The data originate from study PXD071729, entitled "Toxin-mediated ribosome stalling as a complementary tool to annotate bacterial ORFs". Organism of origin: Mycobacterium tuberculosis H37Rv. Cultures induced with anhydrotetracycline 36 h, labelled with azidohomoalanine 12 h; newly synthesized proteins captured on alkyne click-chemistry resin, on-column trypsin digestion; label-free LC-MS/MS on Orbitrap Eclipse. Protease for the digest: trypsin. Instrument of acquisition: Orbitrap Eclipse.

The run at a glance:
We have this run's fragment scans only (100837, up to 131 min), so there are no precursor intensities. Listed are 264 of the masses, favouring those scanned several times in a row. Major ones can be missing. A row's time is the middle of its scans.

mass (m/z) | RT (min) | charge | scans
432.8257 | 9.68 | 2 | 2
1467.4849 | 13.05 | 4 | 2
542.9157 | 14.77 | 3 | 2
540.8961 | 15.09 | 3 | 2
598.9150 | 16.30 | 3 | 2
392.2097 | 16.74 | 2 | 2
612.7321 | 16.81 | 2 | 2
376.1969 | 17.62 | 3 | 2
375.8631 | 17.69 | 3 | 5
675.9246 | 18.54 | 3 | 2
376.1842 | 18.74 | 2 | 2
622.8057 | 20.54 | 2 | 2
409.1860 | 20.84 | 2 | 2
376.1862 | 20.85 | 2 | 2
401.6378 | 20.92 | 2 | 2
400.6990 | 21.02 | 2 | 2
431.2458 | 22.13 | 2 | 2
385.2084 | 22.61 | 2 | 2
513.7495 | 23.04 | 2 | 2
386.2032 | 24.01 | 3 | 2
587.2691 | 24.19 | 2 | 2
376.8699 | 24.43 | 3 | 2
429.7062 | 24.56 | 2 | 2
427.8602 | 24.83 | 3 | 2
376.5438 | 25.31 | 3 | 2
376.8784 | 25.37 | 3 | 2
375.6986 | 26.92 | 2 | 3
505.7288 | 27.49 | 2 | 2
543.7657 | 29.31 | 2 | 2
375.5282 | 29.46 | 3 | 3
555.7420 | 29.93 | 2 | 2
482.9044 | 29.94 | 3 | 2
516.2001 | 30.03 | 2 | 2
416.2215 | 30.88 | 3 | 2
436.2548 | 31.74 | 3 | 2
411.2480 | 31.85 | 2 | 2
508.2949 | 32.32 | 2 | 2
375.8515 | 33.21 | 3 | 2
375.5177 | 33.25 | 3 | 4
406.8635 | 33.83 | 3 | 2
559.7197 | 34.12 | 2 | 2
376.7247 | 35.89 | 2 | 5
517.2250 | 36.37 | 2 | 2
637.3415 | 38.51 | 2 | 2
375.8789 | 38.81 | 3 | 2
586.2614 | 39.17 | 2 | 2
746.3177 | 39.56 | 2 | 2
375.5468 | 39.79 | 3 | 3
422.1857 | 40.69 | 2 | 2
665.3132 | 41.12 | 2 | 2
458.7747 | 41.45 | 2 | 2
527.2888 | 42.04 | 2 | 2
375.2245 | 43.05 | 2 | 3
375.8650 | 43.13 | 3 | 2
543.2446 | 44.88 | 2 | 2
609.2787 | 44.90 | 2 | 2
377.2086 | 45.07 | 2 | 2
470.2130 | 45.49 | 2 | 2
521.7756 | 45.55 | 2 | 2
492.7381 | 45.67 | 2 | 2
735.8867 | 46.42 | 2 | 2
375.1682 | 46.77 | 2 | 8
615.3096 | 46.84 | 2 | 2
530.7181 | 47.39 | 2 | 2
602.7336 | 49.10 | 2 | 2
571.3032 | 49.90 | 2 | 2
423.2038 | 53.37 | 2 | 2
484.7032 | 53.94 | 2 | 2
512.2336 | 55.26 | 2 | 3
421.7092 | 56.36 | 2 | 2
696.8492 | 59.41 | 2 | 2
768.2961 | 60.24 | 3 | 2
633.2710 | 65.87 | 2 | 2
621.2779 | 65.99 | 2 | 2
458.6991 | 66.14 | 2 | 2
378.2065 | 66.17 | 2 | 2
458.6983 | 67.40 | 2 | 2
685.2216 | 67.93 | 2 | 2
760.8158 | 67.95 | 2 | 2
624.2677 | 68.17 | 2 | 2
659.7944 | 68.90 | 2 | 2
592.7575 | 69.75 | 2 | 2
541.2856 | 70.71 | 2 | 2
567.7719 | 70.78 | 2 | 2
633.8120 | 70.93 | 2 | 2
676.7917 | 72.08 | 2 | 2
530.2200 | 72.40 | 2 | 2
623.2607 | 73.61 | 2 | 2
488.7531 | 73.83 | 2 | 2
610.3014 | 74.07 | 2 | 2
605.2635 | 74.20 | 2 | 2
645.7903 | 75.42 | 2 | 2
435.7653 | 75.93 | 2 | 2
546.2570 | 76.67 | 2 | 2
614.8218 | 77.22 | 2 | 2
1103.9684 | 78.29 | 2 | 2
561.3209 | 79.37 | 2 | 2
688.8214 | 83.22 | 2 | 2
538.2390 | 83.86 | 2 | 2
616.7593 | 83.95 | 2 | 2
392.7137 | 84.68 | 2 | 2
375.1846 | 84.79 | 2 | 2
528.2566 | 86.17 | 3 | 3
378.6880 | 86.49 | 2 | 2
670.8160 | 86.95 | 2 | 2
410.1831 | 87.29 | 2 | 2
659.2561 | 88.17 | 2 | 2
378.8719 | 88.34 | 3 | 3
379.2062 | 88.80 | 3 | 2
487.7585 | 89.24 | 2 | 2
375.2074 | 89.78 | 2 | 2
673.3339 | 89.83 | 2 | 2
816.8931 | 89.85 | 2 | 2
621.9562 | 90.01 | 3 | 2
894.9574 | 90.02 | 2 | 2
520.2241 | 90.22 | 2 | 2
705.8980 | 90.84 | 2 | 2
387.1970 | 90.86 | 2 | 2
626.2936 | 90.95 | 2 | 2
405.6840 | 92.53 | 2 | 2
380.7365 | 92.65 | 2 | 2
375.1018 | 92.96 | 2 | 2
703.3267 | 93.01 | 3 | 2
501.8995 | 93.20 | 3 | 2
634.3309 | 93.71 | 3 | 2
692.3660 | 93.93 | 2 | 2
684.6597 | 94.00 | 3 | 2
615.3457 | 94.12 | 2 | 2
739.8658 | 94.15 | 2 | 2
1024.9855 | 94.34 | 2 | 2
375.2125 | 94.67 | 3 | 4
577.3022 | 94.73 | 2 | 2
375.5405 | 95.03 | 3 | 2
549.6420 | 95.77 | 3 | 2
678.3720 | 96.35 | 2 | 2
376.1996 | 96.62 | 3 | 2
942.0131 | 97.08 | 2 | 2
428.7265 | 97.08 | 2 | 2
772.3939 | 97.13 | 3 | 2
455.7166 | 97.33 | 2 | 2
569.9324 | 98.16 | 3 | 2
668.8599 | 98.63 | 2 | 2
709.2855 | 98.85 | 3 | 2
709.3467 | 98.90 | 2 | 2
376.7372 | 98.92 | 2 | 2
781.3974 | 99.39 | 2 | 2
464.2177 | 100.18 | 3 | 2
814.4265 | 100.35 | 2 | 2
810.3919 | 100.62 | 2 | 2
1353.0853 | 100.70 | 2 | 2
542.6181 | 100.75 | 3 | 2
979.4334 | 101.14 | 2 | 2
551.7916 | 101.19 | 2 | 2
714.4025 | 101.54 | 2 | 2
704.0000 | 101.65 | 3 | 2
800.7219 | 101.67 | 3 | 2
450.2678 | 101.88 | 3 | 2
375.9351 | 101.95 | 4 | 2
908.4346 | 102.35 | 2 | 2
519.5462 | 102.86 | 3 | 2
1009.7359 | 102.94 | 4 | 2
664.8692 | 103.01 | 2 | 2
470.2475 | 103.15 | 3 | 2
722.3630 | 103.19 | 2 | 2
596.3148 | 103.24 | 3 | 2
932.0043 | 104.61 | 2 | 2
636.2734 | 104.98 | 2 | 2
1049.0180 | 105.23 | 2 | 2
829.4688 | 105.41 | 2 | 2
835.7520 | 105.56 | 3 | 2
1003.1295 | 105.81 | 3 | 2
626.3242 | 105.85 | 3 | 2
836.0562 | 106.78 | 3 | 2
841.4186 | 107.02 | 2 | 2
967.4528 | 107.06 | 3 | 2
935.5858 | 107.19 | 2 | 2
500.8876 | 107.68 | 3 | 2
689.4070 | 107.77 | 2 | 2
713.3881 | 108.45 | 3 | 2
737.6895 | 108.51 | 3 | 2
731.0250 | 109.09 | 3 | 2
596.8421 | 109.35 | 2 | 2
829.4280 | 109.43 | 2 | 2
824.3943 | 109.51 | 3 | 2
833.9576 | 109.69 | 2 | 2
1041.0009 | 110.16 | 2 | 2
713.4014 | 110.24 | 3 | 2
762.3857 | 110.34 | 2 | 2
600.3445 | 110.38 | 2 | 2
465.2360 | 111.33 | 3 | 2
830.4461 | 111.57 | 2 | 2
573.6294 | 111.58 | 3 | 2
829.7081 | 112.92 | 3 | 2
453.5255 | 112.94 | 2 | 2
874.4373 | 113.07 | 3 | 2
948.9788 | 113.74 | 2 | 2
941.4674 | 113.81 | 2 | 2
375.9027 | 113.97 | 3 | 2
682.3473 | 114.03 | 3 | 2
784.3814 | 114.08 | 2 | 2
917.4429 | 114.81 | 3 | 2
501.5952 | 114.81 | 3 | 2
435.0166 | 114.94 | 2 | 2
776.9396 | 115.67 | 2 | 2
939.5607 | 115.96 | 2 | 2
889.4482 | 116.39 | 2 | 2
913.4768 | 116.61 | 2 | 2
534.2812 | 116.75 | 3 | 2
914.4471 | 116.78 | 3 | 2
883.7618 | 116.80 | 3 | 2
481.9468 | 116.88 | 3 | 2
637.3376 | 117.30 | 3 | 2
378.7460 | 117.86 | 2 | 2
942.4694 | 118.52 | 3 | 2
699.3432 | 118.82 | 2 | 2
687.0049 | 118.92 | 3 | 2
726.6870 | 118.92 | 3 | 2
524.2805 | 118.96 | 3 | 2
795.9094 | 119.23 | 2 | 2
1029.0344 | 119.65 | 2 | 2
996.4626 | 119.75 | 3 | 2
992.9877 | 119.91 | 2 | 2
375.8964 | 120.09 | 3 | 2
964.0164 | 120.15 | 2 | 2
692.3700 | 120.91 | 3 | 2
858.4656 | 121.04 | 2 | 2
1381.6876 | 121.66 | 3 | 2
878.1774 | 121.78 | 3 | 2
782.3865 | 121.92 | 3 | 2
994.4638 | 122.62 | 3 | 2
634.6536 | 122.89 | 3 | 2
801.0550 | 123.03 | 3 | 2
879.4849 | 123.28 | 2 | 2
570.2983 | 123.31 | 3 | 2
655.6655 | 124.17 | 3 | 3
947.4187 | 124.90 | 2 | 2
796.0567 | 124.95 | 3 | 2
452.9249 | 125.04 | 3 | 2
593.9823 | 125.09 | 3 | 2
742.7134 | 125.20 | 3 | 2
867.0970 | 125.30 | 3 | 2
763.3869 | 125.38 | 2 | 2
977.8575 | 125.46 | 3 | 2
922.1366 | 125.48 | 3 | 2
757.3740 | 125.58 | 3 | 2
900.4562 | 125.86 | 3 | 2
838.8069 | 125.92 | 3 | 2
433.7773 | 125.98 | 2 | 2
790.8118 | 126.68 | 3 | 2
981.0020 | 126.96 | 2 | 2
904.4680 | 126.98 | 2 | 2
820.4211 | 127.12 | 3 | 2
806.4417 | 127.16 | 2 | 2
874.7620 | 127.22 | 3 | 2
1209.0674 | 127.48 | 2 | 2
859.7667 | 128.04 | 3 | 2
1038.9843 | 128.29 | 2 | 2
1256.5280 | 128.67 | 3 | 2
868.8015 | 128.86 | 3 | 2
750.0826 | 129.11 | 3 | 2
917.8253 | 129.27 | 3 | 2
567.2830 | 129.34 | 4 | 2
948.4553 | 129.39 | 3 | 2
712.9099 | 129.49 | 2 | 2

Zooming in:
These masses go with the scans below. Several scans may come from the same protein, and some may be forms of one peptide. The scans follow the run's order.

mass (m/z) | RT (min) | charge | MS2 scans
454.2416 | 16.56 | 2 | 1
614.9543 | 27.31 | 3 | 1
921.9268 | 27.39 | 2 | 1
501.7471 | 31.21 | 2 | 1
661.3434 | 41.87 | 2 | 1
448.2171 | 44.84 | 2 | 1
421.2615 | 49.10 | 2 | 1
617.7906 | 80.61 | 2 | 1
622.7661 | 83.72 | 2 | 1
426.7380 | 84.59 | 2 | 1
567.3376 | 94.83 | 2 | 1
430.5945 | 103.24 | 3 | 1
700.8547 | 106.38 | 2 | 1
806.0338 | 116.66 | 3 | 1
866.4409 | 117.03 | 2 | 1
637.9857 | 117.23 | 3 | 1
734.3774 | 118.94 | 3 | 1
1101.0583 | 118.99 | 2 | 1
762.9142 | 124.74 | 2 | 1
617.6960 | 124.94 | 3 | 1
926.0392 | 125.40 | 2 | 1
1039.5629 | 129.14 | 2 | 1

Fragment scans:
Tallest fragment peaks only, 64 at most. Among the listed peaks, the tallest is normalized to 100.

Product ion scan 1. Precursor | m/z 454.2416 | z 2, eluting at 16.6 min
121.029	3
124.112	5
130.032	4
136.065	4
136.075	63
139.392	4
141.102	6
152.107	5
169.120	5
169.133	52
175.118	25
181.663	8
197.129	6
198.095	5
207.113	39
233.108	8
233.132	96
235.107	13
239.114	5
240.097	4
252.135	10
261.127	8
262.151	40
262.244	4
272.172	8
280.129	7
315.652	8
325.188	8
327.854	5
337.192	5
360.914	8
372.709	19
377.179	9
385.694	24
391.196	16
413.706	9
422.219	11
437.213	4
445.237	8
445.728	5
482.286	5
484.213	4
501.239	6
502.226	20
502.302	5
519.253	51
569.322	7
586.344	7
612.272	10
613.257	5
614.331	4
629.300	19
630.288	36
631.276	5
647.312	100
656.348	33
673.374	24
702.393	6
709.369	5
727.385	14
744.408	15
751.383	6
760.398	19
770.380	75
Fragment annotation: 175.118 y_1 +R, 272.172 y_2 +P, 586.344 y_5 +SAR, 673.374 y_6 +S, 337.192 y_6^2, 744.408 y_7 +A, 372.709 y_7^2, 235.107 b_2 +YA, 482.286 y_4-NH3, 569.322 y_5-NH3, 656.348 y_6-NH3, 727.385 y_7-NH3, 207.113 a_2, 445.237 parent-H2O^2, 445.728 parent-NH3^2, 136.075 immonium Y
Matches:
1. YASSARPR [99%]
Protein: Possible protease IV SppA (Endopeptidase IV) (Signal peptide peptidase) (sppA, P95072)

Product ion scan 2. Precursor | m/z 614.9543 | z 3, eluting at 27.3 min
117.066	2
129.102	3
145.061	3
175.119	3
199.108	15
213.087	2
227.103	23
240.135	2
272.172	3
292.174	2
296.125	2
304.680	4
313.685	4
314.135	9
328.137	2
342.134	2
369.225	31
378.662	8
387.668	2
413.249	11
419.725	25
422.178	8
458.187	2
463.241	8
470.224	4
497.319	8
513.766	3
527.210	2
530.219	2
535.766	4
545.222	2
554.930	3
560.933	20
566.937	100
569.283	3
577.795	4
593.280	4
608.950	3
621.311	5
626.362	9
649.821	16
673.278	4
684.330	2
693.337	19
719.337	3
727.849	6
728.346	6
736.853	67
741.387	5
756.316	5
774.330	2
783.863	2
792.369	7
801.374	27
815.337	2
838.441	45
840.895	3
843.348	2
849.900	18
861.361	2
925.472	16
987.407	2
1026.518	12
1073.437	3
Fragment annotation: 175.119 y_1 +R, 272.172 y_2 +P, 369.225 y_3 +P, 497.319 y_4 +K, 626.362 y_5 +E, 313.685 y_5^2, 741.387 y_6 +D, 838.441 y_7 +P, 419.725 y_7^2, 925.472 y_8 +S, 463.241 y_8^2, 1026.518 y_9 +T, 513.766 y_9^2, 577.795 y_10^2 +Q, 621.311 y_11^2 +S, 649.821 y_12^2 +G, 693.337 y_13^2 +S, 736.853 y_14^2 +S, 801.374 y_15^2 +E, 849.900 y_16^2 +P, 566.937 y_16^3, 145.061 b_2 +GS, 458.187 b_5 +PES, 545.222 b_6 +S, 304.680 y_5-H2O^2, 569.283 y_10-NH3^2, 684.330 y_13-H2O^2, 727.849 y_14-H2O^2, 728.346 y_14-NH3^2, 792.369 y_15-H2O^2, 840.895 y_16-H2O^2, 527.210 b_6-H2O, 987.407 b_11-H2O, 117.066 a_2, 608.950 parent-H2O^3, 199.108 internal PE-CO, 213.087 internal PD, 227.103 internal PE, 296.125 internal SPE-H2O, 314.135 internal SPE, 470.224 internal PDEK
Matches:
1. GSPESSGSQTSPDEKPPR [99%]
Protein: Possible protease IV SppA (Endopeptidase IV) (Signal peptide peptidase) (sppA, P95072)

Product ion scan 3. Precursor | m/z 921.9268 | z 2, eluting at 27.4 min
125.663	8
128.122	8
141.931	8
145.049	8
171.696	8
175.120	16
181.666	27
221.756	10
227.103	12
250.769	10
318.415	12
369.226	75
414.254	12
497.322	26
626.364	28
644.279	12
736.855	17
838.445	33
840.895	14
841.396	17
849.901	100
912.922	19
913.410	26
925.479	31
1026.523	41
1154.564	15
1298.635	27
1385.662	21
Same neutral mass as scan 2, at another charge and at about the same time. Shared peaks include scan 2's y_3, y_4, y_5, y_7, y_8, y_9, y_14^2 and y_16^2.
Fragment annotation: 175.120 y_1 +R, 369.226 y_3 +PP, 497.322 y_4 +K, 626.364 y_5 +E, 838.445 y_7 +PD, 925.479 y_8 +S, 1026.523 y_9 +T, 1298.635 y_12 +GSQ, 1385.662 y_13 +S, 736.855 y_14^2 +S, 849.901 y_16^2 +PE, 840.895 y_16-H2O^2, 841.396 y_16-NH3^2, 912.922 parent-H2O^2, 913.410 parent-NH3^2, 227.103 internal PE
Matches:
1. GSPESSGSQTSPDEKPPR [99%]
Protein: Possible protease IV SppA (Endopeptidase IV) (Signal peptide peptidase) (sppA, P95072)

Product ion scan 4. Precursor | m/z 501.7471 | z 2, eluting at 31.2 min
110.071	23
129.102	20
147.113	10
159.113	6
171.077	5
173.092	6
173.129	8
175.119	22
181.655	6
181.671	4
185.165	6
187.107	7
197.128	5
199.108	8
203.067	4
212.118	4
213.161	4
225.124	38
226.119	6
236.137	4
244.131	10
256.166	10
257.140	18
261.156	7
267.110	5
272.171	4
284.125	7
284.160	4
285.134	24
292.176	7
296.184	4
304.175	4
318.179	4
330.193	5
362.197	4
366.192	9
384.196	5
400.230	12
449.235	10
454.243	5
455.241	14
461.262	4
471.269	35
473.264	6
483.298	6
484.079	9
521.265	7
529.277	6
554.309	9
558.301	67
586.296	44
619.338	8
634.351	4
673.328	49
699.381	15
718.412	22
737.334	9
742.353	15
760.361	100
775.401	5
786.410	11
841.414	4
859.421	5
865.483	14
Fragment annotation: 175.119 y_1 +R, 471.269 y_4 +PAQ, 236.137 y_4^2, 558.301 y_5 +S, 673.328 y_6 +D, 760.361 y_7 +S, 859.421 y_8 +V, 454.243 y_4-NH3, 742.353 y_7-H2O, 841.414 y_8-H2O, 225.124 b_2-H2O, 159.113 internal VS-CO, 187.107 internal VS, 203.067 internal SD
Matches:
1. (ac)-TVSDSPAQR [99%]
Protein: Probable phosphatase Rv3661 (Rv3661, P9WGJ1)
Looks chimeric with: HFVAVSTNK, charge 2, m/z 501.77; its peaks: 147.113 y_1, 261.156 y_2, 285.134 b_2, 449.235 y_4, 455.241 b_4, 554.309 b_5, 619.338 y_6, 718.412 y_7, 865.483 y_8

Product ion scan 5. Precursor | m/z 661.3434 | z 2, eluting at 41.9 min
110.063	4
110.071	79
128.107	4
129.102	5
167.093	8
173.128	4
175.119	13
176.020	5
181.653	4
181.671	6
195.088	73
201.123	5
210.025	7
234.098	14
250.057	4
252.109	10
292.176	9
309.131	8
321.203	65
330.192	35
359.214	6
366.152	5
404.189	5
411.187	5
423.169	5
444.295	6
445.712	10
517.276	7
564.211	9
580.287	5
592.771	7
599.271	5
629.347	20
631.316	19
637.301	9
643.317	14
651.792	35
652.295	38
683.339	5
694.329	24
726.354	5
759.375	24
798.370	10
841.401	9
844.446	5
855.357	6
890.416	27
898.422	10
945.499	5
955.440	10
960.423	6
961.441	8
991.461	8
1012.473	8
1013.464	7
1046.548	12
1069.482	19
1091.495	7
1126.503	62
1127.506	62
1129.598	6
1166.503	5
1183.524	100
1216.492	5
Fragment annotation: 175.119 y_1 +R, 444.295 y_4 +VVA, 844.446 y_8, 945.499 y_9 +T, 1046.548 y_10 +T, 629.347 parent-CH4SO^2
Matches:
1. KM(ox)TTDAVDVVAR [90%]
Protein: Possible protease IV SppA (Endopeptidase IV) (Signal peptide peptidase) (sppA, P95072)
Looks chimeric with: HGGGGGGFGGGGFGSR, charge 2, m/z 660.80; its peaks: 195.088 b_2, 252.109 b_3, 309.131 b_4, 366.152 b_5, 580.287 y_6, 637.301 y_7, 694.329 y_8, 841.401 y_9, 898.422 y_10, 955.440 y_11, 1069.482 y_13, 1126.503 y_14, 1183.524 y_15

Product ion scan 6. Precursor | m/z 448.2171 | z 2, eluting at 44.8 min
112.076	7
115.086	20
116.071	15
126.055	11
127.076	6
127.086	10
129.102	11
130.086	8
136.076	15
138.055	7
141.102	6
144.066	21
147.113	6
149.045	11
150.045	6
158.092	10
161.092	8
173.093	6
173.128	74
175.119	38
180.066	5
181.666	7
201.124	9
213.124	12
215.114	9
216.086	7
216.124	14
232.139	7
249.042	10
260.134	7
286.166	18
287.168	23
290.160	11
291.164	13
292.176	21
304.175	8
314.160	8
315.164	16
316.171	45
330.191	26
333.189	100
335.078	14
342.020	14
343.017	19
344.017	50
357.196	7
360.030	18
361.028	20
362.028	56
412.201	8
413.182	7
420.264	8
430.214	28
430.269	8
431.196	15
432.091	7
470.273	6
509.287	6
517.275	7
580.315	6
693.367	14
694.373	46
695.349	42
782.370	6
Fragment annotation: no assignments
Matches: not identified

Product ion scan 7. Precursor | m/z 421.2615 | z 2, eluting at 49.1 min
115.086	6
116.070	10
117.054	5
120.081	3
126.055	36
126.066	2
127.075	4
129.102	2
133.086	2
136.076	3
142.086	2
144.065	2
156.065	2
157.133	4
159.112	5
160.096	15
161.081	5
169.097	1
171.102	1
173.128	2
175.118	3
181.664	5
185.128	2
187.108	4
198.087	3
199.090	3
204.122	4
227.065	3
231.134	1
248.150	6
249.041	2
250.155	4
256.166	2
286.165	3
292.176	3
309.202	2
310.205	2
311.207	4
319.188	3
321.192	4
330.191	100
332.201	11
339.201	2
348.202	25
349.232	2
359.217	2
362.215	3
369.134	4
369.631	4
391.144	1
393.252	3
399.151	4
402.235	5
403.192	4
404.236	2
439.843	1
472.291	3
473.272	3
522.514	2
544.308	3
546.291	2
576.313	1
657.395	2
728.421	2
Fragment annotation: 402.235 y_4, 473.272 y_5 +A, 544.308 y_6 +A, 657.395 y_7 +L, 185.128 b_2 +IA, 129.102 y_1-H2O, 187.108 y_2-NH3, 157.133 a_2
Matches:
1. IALAAPTGK [90%]
Protein: RecBCD enzyme subunit RecD (recD, P9WHJ1)

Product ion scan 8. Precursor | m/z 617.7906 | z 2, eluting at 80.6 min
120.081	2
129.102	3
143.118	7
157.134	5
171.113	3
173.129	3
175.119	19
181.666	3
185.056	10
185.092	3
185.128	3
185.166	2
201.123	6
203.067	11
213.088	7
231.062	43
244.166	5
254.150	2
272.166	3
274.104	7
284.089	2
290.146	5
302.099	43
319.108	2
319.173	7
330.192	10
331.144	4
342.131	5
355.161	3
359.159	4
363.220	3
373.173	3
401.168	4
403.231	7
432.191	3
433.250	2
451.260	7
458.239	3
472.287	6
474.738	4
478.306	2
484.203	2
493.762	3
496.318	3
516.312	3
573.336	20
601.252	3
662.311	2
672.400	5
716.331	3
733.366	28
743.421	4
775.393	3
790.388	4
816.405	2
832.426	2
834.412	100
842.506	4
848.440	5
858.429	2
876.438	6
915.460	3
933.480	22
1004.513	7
Fragment annotation: 175.119 y_1 +R, 290.146 y_2 +D, 403.231 y_3 +I, 516.312 y_4 +L, 573.336 y_5 +G, 733.366 y_6 +C(cam), 834.412 y_7 +T, 933.480 y_8 +V, 1004.513 y_9 +A, 231.062 b_2 +DD, 302.099 b_3 +A, 401.168 b_4 +V, 716.331 y_6-NH3, 816.405 y_7-H2O, 458.239 y_8-H2O^2, 493.762 y_9-H2O^2, 284.089 b_3-H2O, 484.203 b_5-H2O, 203.067 a_2, 274.104 a_3, 373.173 a_4, 143.118 internal AV-CO, 171.113 internal AV, 173.129 internal VT-CO, 201.123 internal VT, 319.108 internal TC(cam)G, 331.144 internal C(cam)GL, 432.191 internal AVTC(cam)
Matches:
1. DDAVTC(cam)GLIDR [99%]
Protein: Possible protease IV SppA (Endopeptidase IV) (Signal peptide peptidase) (sppA, P95072)

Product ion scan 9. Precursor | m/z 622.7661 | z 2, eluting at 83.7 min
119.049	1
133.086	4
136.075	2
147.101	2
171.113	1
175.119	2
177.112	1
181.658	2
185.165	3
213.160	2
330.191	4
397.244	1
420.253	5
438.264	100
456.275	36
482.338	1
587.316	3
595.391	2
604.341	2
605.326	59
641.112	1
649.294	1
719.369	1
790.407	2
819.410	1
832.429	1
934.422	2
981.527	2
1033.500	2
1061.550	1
Fragment annotation: no assignments
Matches: unknown

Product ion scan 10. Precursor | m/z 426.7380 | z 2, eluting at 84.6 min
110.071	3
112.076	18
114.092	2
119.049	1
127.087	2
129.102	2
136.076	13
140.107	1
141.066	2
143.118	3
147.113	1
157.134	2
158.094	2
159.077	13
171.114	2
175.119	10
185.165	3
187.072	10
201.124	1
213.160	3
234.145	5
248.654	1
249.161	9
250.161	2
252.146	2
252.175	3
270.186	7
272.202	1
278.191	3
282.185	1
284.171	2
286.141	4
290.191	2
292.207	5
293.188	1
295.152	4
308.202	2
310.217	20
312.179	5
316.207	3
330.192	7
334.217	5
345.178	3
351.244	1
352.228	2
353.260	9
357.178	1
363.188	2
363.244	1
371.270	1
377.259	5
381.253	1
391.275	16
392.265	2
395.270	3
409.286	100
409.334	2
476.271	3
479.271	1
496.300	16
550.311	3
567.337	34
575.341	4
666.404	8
Fragment annotation: 175.119 y_1 +R, 312.179 y_2 +H, 496.300 y_4 +AI, 248.654 y_4^2, 567.337 y_5 +A, 284.171 y_5^2, 666.404 y_6 +V, 187.072 b_2 +DA, 286.141 b_3 +V, 357.178 b_4 +A, 158.094 y_1-NH3, 295.152 y_2-NH3, 479.271 y_4-NH3, 550.311 y_5-NH3, 159.077 a_2, 110.071 immonium H
Matches:
1. DAVAAIHR [99%]
Protein: Possible protease IV SppA (Endopeptidase IV) (Signal peptide peptidase) (sppA, P95072)

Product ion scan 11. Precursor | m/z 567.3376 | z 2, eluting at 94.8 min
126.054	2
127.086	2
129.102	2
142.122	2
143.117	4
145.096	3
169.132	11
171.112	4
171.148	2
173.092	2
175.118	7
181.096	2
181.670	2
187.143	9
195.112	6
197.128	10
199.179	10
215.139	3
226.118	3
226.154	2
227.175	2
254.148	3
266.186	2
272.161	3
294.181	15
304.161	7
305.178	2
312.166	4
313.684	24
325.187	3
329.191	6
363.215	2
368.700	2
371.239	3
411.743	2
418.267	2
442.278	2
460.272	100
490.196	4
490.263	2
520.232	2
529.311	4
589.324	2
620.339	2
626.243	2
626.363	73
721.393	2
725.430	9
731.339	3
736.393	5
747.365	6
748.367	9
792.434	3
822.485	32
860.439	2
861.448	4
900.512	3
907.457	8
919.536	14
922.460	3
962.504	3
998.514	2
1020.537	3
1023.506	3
Fragment annotation: 175.118 y_1 +R, 329.191 y_3 +PG, 442.278 y_4 +I, 529.311 y_5 +S, 626.363 y_6 +P, 313.684 y_6^2, 725.430 y_7 +V, 363.215 y_7^2, 822.485 y_8 +P, 411.743 y_8^2, 919.536 y_9 +P, 460.272 y_9^2, 215.139 b_2 +LT, 312.166 y_3-NH3, 197.128 b_2-H2O, 294.181 b_3-H2O, 187.143 a_2, 195.112 internal PP
Matches:
1. LTPPVPSIPGR [99%]
Protein: Possible protease IV SppA (Endopeptidase IV) (Signal peptide peptidase) (sppA, P95072)
Looks chimeric with: ILDATMAIASK, charge 2, m/z 567.32; its peaks: 227.175 b_2, 418.267 y_4, 620.339 y_6, 721.393 y_7, 907.457 y_9, 1020.537 y_10

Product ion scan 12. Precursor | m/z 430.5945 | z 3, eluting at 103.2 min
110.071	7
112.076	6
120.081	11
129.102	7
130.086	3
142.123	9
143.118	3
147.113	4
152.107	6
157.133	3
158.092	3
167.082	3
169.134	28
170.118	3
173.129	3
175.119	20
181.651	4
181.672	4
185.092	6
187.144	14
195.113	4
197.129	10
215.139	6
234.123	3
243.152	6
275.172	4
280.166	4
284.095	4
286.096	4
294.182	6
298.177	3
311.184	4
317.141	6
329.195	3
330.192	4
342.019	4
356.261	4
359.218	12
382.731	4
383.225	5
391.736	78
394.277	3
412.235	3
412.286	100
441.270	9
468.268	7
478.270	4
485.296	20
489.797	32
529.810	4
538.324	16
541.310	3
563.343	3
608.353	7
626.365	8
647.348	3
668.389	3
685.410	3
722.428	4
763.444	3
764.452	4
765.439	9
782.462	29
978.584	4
Compared with scan 11, the neutral mass is about 156.10 Da heavier. The peaks in common include scan 11's b_2 and y_1. Moved by the same mass, divided by the ion's charge: that scan's y_3 to 485.296 (y_4 here), y_5 to 685.410 (y_6 here), y_6 to 782.462 (y_7 here), y_6^2 to 391.736 (y_7^2 here), y_7^2 to 441.270 (y_8^2 here).
Fragment annotation: 175.119 y_1 +R, 485.296 y_4 +PGR, 243.152 y_4^2, 685.410 y_6 +SI, 782.462 y_7 +P, 391.736 y_7^2, 441.270 y_8^2 +V, 978.584 y_9 +P, 489.797 y_9^2, 538.324 y_10^2 +P, 359.218 y_10^3, 215.139 b_2 +LT, 158.092 y_1-NH3, 468.268 y_4-NH3, 668.389 y_6-NH3, 764.452 y_7-H2O, 765.439 y_7-NH3, 382.731 y_7-H2O^2, 383.225 y_7-NH3^2, 529.810 y_10-NH3^2, 197.129 b_2-H2O, 294.182 b_3-H2O, 187.144 a_2, 167.082 internal PS-H2O, 185.092 internal PS, 195.113 internal PP, 280.166 internal PSI-H2O, 298.177 internal PSI, 311.184 internal PGR, 478.270 internal PPVPS, 608.353 internal PSIPGR
Matches:
1. LTPPVPSIPGRR [99%]
Protein: Possible protease IV SppA (Endopeptidase IV) (Signal peptide peptidase) (sppA, P95072)

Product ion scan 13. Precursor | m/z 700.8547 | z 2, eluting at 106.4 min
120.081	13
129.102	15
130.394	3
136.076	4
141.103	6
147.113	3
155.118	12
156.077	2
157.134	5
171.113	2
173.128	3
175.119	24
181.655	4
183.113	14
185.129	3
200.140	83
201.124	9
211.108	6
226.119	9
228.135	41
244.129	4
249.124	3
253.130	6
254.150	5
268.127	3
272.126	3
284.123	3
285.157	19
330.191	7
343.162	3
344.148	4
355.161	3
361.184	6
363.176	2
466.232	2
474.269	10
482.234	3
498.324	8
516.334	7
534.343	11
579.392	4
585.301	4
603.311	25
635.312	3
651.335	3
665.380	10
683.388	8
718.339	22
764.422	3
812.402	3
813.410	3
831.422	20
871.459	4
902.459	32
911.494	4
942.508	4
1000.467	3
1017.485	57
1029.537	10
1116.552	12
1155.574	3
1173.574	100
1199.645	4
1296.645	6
Fragment annotation: 175.119 y_1 +R, 361.184 y_3 +AD, 474.269 y_4 +L, 603.311 y_5 +E, 718.339 y_6 +D, 831.422 y_7 +L, 902.459 y_8 +A, 1017.485 y_9 +D, 1116.552 y_10 +V, 1173.574 y_11 +G, 228.135 b_2 +NI, 285.157 b_3 +G, 585.301 y_5-H2O, 813.410 y_7-H2O, 1000.467 y_9-NH3, 1155.574 y_11-H2O, 211.108 b_2-NH3, 268.127 b_3-NH3, 200.140 a_2, 157.134 internal AL-CO, 171.113 internal IG, 185.129 internal AL, 272.126 internal GVD, 343.162 internal GVDA
Matches:
1. NIGVDALDELADR [99%]
Protein: Possible protease IV SppA (Endopeptidase IV) (Signal peptide peptidase) (sppA, P95072)
Looks chimeric with: VTAVSAYLISYGR, charge 2, m/z 700.38; its peaks: 201.124 b_2, 482.234 y_4, 942.508 y_8, 1029.537 y_9, 1199.645 y_11

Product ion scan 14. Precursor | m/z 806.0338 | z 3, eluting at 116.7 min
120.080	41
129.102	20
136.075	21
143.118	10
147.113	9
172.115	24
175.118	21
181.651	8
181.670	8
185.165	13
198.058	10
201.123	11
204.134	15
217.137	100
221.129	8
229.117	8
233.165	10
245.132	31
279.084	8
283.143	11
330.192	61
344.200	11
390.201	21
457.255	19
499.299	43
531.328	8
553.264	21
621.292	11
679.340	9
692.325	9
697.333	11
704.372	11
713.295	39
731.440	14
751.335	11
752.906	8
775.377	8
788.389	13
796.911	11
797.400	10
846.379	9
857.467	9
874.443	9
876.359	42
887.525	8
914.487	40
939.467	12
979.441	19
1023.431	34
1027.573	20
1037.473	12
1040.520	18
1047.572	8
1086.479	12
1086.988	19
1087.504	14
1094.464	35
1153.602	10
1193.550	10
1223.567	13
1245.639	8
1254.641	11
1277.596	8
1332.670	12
Fragment annotation: 147.113 y_1 +K, 204.134 y_2 +G, 390.201 y_4 +GE, 553.264 y_5 +Y, 713.295 y_6 +C(cam), 876.359 y_7 +Y, 1023.431 y_8 +F, 1094.464 y_9 +A, 1193.550 y_10 +V, 1086.479 y_19^2, 245.132 b_2 +MI, 344.200 b_3 +V, 1223.567 b_11, 697.333 b_13^2 +VA, 129.102 y_1-H2O, 217.137 a_2, 201.123 internal VE-CO, 229.117 internal VE, 120.080 immonium F, 136.075 immonium Y, 1086.988 y_19^2 isotope
Matches:
1. MIVEDGKYTGEVAFYC(cam)YGEGK [99%]
Protein: Probable phosphatase Rv3661 (Rv3661, P9WGJ1)

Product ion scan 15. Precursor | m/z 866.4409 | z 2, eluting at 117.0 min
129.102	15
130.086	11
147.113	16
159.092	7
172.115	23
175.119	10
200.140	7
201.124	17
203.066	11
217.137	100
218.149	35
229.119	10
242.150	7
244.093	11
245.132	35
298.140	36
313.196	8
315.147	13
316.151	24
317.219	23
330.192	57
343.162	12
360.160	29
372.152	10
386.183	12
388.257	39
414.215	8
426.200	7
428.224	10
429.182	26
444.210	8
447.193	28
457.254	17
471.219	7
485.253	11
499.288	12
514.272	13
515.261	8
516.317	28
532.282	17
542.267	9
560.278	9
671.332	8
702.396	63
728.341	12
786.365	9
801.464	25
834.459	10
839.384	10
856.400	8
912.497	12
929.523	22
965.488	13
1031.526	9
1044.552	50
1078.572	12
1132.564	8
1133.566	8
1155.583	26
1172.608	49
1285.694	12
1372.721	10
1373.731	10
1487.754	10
Fragment annotation: 147.113 y_1 +K, 218.149 y_2 +A, 317.219 y_3 +V, 388.257 y_4 +A, 516.317 y_5 +Q, 702.396 y_6 +W, 801.464 y_7 +V, 929.523 y_8 +Q, 1044.552 y_9 +D, 1172.608 y_10 +Q, 1285.694 y_11 +L, 1372.721 y_12 +S, 1487.754 y_13 +D, 245.132 b_2 +ML, 360.160 b_3 +D, 447.193 b_4 +S, 560.278 b_5 +L, 129.102 y_1-H2O, 130.086 y_1-NH3, 200.140 y_2-H2O, 201.124 y_2-NH3, 499.288 y_5-NH3, 912.497 y_8-NH3, 1155.583 y_10-NH3, 429.182 b_4-H2O, 542.267 b_5-H2O, 217.137 a_2, 532.282 a_5, 203.066 internal DS, 229.119 internal LD, 242.150 internal LQ, 244.093 internal QD, 298.140 internal LDS-H2O, 315.147 internal WQ, 316.151 internal LDS, 343.162 internal DQV, 372.152 internal QDQ, 386.183 internal WQA, 414.215 internal QVW, 444.210 internal DSLQ, 471.219 internal QDQV, 485.253 internal VWQA, 159.092 immonium W, 1373.731 y_12 isotope
Matches:
1. MLDSLQDQVWQAVAK [99%]
Protein: Possible protease IV SppA (Endopeptidase IV) (Signal peptide peptidase) (sppA, P95072)

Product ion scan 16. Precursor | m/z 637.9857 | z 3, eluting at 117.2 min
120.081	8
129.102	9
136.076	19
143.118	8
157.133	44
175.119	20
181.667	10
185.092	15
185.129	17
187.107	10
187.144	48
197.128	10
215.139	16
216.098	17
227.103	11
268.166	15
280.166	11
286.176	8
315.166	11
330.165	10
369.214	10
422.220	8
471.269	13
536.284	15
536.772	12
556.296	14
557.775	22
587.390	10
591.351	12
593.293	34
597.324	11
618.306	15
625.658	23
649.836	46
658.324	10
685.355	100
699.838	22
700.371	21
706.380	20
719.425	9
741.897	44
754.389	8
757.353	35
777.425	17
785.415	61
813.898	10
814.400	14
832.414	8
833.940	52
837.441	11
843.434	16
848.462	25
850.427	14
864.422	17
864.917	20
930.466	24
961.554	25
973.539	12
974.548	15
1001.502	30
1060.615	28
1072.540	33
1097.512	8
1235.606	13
Fragment annotation: 175.119 y_1 +R, 591.351 y_5, 706.380 y_6 +D, 843.434 y_7 +H, 422.220 y_7^2, 930.466 y_8 +S, 1001.502 y_9 +A, 1072.540 y_10 +A, 536.772 y_10^2, 1235.606 y_11 +Y, 618.306 y_11^2, 699.838 y_12^2 +Y, 757.353 y_13^2 +D, 813.898 y_14^2 +I, 864.422 y_15^2 +T, 185.129 b_2 +AL, 286.176 b_3 +T, 268.166 b_3-H2O, 157.133 a_2, 330.165 internal TID, 136.076 immonium Y, 814.400 y_14^2 isotope, 864.917 y_15^2 isotope
Matches:
1. ALTIDYYAASHDTLTTR [99%]
Protein: Protein PafC (pafC, P9WIL9)

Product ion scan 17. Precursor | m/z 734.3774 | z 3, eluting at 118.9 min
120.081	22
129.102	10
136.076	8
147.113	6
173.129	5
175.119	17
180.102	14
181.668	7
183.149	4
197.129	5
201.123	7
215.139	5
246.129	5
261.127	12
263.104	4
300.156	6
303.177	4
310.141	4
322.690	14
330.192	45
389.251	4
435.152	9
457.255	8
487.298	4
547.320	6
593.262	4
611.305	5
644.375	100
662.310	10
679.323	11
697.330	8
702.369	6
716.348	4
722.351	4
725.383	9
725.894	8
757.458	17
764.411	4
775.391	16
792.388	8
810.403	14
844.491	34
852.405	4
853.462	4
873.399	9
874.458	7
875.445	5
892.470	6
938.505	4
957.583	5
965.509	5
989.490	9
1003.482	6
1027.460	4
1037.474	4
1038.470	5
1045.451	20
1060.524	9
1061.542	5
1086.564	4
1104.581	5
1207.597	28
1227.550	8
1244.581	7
Fragment annotation: 175.119 y_1 +R, 389.251 y_3 +TL, 547.320 y_5 +SA, 644.375 y_6 +P, 322.690 y_6^2, 757.458 y_7 +L, 844.491 y_8 +S, 810.403 b_8, 593.262 b_6-NH3, 792.388 b_8-H2O, 310.141 internal PPD, 435.152 internal FDGD, 611.305 internal PPDTSL, 120.081 immonium F
Matches:
1. QAPPDTSLFDGDLSLPSATLR [90%]
Protein: Protein PafC (pafC, P9WIL9)

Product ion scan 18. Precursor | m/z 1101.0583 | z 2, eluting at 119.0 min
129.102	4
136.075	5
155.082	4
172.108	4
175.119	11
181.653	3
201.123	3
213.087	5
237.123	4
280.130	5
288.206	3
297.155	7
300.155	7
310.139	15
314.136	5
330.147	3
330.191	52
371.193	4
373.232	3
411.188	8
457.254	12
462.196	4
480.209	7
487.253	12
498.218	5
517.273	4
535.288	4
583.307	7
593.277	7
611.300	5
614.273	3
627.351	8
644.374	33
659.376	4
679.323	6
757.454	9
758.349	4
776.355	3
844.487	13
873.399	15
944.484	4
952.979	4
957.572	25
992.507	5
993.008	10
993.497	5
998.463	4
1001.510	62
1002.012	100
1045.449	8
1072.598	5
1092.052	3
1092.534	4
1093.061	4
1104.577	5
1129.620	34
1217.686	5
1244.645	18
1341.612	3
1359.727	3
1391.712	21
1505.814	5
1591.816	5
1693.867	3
Same neutral mass as scan 17, in a different charge state and at about the same time. Shared peaks include scan 17's y_1, y_6, y_7 and y_8.
Fragment annotation: 175.119 y_1 +R, 288.206 y_2 +L, 644.374 y_6, 757.454 y_7 +L, 844.487 y_8 +S, 957.572 y_9 +L, 1072.598 y_10 +D, 1129.620 y_11 +G, 1244.645 y_12 +D, 1391.712 y_13 +F, 1591.816 y_15 +SL, 952.979 y_18^2 +PDT, 1001.510 y_19^2 +P, 297.155 b_3 +QAP, 627.351 y_6-NH3, 992.507 y_19-H2O^2, 280.130 b_3-NH3, 172.108 a_2, 1092.052 parent-H2O^2, 1092.534 parent-NH3^2, 201.123 internal SL, 213.087 internal PD, 310.139 internal PPD, 314.136 internal PDT, 411.188 internal PPDT, 498.218 internal PPDTS, 611.300 internal PPDTSL, 993.008 y_19-H2O^2 isotope, 1002.012 y_19^2 isotope
Matches:
1. QAPPDTSLFDGDLSLPSATLR [99%]
Protein: Protein PafC (pafC, P9WIL9)

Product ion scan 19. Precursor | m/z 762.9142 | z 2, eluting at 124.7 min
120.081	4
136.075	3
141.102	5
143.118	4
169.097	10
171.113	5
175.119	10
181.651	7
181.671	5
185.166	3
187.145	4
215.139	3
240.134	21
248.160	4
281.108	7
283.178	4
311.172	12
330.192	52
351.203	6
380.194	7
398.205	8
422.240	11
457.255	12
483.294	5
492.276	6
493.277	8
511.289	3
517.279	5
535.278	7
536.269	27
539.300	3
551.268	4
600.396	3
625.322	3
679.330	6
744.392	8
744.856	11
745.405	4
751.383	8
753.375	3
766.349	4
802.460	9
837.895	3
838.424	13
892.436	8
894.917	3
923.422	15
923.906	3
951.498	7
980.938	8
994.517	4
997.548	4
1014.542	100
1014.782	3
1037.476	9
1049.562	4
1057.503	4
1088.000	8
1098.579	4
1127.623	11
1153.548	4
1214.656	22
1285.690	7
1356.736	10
Fragment annotation: 175.119 y_1 +R, 802.460 y_8, 1014.542 y_10 +PD, 1127.623 y_11 +L, 1214.656 y_12 +S, 1285.690 y_13 +A, 1356.736 y_14 +A, 169.097 b_2 +PA, 240.134 b_3 +A, 311.172 b_4 +A, 398.205 b_5 +S, 511.289 b_6 +L, 380.194 b_5-H2O, 493.277 b_6-H2O, 141.102 a_2, 283.178 a_4, 483.294 a_6
Matches:
1. PAAASLPDAMGALLAR [90%]
Protein: Possible protease IV SppA (Endopeptidase IV) (Signal peptide peptidase) (sppA, P95072)

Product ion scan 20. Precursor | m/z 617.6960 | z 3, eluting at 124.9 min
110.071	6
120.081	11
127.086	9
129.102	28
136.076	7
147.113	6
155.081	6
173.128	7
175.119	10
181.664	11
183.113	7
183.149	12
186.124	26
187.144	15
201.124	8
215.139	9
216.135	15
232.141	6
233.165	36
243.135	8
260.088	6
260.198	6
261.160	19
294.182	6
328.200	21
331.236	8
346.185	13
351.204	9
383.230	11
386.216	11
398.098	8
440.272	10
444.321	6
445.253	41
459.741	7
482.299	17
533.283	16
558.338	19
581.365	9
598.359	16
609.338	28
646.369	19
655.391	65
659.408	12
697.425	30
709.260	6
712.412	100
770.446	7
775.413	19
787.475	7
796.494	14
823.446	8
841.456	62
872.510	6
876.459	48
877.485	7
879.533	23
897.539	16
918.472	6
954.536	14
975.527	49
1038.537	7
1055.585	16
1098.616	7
Fragment annotation: 175.119 y_1 +R, 232.141 y_2 +G, 346.185 y_3 +N, 445.253 y_4 +V, 558.338 y_5 +I, 655.391 y_6 +P, 328.200 y_6^2, 712.412 y_7 +G, 841.456 y_8 +E, 954.536 y_9 +L, 1055.585 y_10 +T, 216.135 b_2 +SK, 598.359 b_6, 697.425 b_7 +V, 796.494 b_8 +V, 897.539 b_9 +T, 823.446 y_8-H2O, 879.533 b_9-H2O, 440.272 b_9-H2O^2, 127.086 internal GP-CO, 155.081 internal GP, 173.128 internal VT-CO, 183.113 internal VT-H2O, 187.144 internal TI-CO, 201.124 internal VT, 215.139 internal TI, 243.135 internal LE, 383.230 internal PTIA, 482.299 internal PTIAV, 581.365 internal PTIAVV
Matches:
1. SKPTIAVVTLEGPIVNGR [99%]
Protein: Possible protease IV SppA (Endopeptidase IV) (Signal peptide peptidase) (sppA, P95072)
Looks chimeric with: FIVTEIFPGGR, charge 2, m/z 618.34; its peaks: 261.160 b_2, 386.216 y_4, 533.283 y_5, 646.369 y_6, 775.413 y_7, 876.459 y_8, 975.527 y_9

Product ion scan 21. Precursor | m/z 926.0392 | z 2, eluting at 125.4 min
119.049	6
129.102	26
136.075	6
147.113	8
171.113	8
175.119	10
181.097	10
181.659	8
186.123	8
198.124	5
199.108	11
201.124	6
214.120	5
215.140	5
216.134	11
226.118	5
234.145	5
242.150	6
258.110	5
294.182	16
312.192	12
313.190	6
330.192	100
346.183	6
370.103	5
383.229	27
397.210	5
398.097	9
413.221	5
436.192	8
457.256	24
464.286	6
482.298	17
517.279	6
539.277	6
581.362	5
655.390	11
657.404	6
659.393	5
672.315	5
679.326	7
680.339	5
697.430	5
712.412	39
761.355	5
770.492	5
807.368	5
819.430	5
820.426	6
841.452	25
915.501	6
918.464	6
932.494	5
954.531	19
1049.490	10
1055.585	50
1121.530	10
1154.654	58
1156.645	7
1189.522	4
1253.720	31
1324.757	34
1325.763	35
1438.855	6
Same neutral mass as scan 20, at another charge and at about the same time. Shared peaks include scan 20's b_7, y_1, y_3, y_6, y_7, y_8, y_9 and y_10.
Fragment annotation: 175.119 y_1 +R, 346.183 y_3 +NG, 655.390 y_6 +PIV, 712.412 y_7 +G, 841.452 y_8 +E, 954.531 y_9 +L, 1055.585 y_10 +T, 1154.654 y_11 +V, 1253.720 y_12 +V, 1324.757 y_13 +A, 216.134 b_2 +SK, 313.190 b_3 +P, 697.430 b_7, 198.124 b_2-H2O, 199.108 b_2-NH3, 397.210 b_4-NH3, 294.182 internal PTI-H2O, 312.192 internal PTI, 383.229 internal PTIA, 482.298 internal PTIAV, 581.362 internal PTIAVV, 1325.763 y_13 isotope
Matches:
1. SKPTIAVVTLEGPIVNGR [98%]
Protein: Possible protease IV SppA (Endopeptidase IV) (Signal peptide peptidase) (sppA, P95072)

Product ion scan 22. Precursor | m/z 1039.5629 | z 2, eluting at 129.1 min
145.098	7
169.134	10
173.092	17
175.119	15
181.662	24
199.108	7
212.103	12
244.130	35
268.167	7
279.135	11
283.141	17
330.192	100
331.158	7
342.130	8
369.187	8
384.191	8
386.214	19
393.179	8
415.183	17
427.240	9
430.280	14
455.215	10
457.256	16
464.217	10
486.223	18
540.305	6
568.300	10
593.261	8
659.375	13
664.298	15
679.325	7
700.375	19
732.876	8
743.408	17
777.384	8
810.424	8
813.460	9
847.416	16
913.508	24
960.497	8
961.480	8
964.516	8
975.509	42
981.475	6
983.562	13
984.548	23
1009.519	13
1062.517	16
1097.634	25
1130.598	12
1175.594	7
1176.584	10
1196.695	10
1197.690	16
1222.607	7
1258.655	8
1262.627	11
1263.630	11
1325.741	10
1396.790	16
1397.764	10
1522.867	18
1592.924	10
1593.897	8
Fragment annotation: 175.119 y_1 +R, 430.280 y_4 +AAI, 743.408 y_7 +PTD, 913.508 y_9 +GL, 984.548 y_10 +A, 1097.634 y_11 +L, 1196.695 y_12 +V, 1325.741 y_13 +E, 1396.790 y_14 +A, 1592.924 y_16 +PV, 486.223 b_5, 981.475 b_10, 540.305 y_11-H2O^2, 268.167 internal PVA, 415.183 internal PTTD
Matches:
1. APTTDPVAEVLAGLPTDAAIR [99%]
Protein: Nuclease SbcCD subunit D (Rv1277, Q50699)

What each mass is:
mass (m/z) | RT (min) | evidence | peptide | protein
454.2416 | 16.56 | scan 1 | YASSARPR | sppA
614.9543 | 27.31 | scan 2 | GSPESSGSQTSPDEKPPR | sppA
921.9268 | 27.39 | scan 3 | GSPESSGSQTSPDEKPPR | sppA
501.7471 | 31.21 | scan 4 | (ac)-TVSDSPAQR | Rv3661
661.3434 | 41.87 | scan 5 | KM(ox)TTDAVDVVAR | sppA
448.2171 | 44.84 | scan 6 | unassigned | -
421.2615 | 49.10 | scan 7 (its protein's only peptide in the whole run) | IALAAPTGK | recD (rests on one peptide)
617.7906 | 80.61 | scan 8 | DDAVTC(cam)GLIDR | sppA
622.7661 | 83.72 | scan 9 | unassigned | -
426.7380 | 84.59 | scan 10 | DAVAAIHR | sppA
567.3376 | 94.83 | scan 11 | LTPPVPSIPGR | sppA
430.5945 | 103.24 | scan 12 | LTPPVPSIPGRR | sppA
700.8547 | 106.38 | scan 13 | NIGVDALDELADR | sppA
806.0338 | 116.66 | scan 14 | MIVEDGKYTGEVAFYC(cam)YGEGK | Rv3661
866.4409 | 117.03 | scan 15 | MLDSLQDQVWQAVAK | sppA
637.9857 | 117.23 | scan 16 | ALTIDYYAASHDTLTTR | pafC
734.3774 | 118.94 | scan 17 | QAPPDTSLFDGDLSLPSATLR | pafC
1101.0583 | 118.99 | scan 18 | QAPPDTSLFDGDLSLPSATLR | pafC
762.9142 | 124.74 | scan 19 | PAAASLPDAMGALLAR | sppA
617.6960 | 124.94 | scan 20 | SKPTIAVVTLEGPIVNGR | sppA
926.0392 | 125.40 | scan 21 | SKPTIAVVTLEGPIVNGR | sppA
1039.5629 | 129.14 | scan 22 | APTTDPVAEVLAGLPTDAAIR | Nuclease SbcCD subunit D (Q50699)

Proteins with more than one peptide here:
- Scans 1, 2, 3, 5, 8, 10, 11, 12, 13, 15, 19, 20 and 21: 11 peptides of Possible protease IV SppA (Endopeptidase IV) (Signal peptide peptidase) (sppA, P95072). These scans cover residues 89-96, 220-234, 237-249, 255-265, 285-302, 308-345, 509-520 and 582-597 of its 623 residues.
- Scans 4 and 14: 2 peptides of Probable phosphatase Rv3661 (Rv3661, P9WGJ1). These scans cover residues 2-10 and 161-181 of its 287 residues.
- Scans 16, 17 and 18: 2 peptides of Protein PafC (pafC, P9WIL9). These scans cover residues 151-167 and 219-239 of its 316 residues.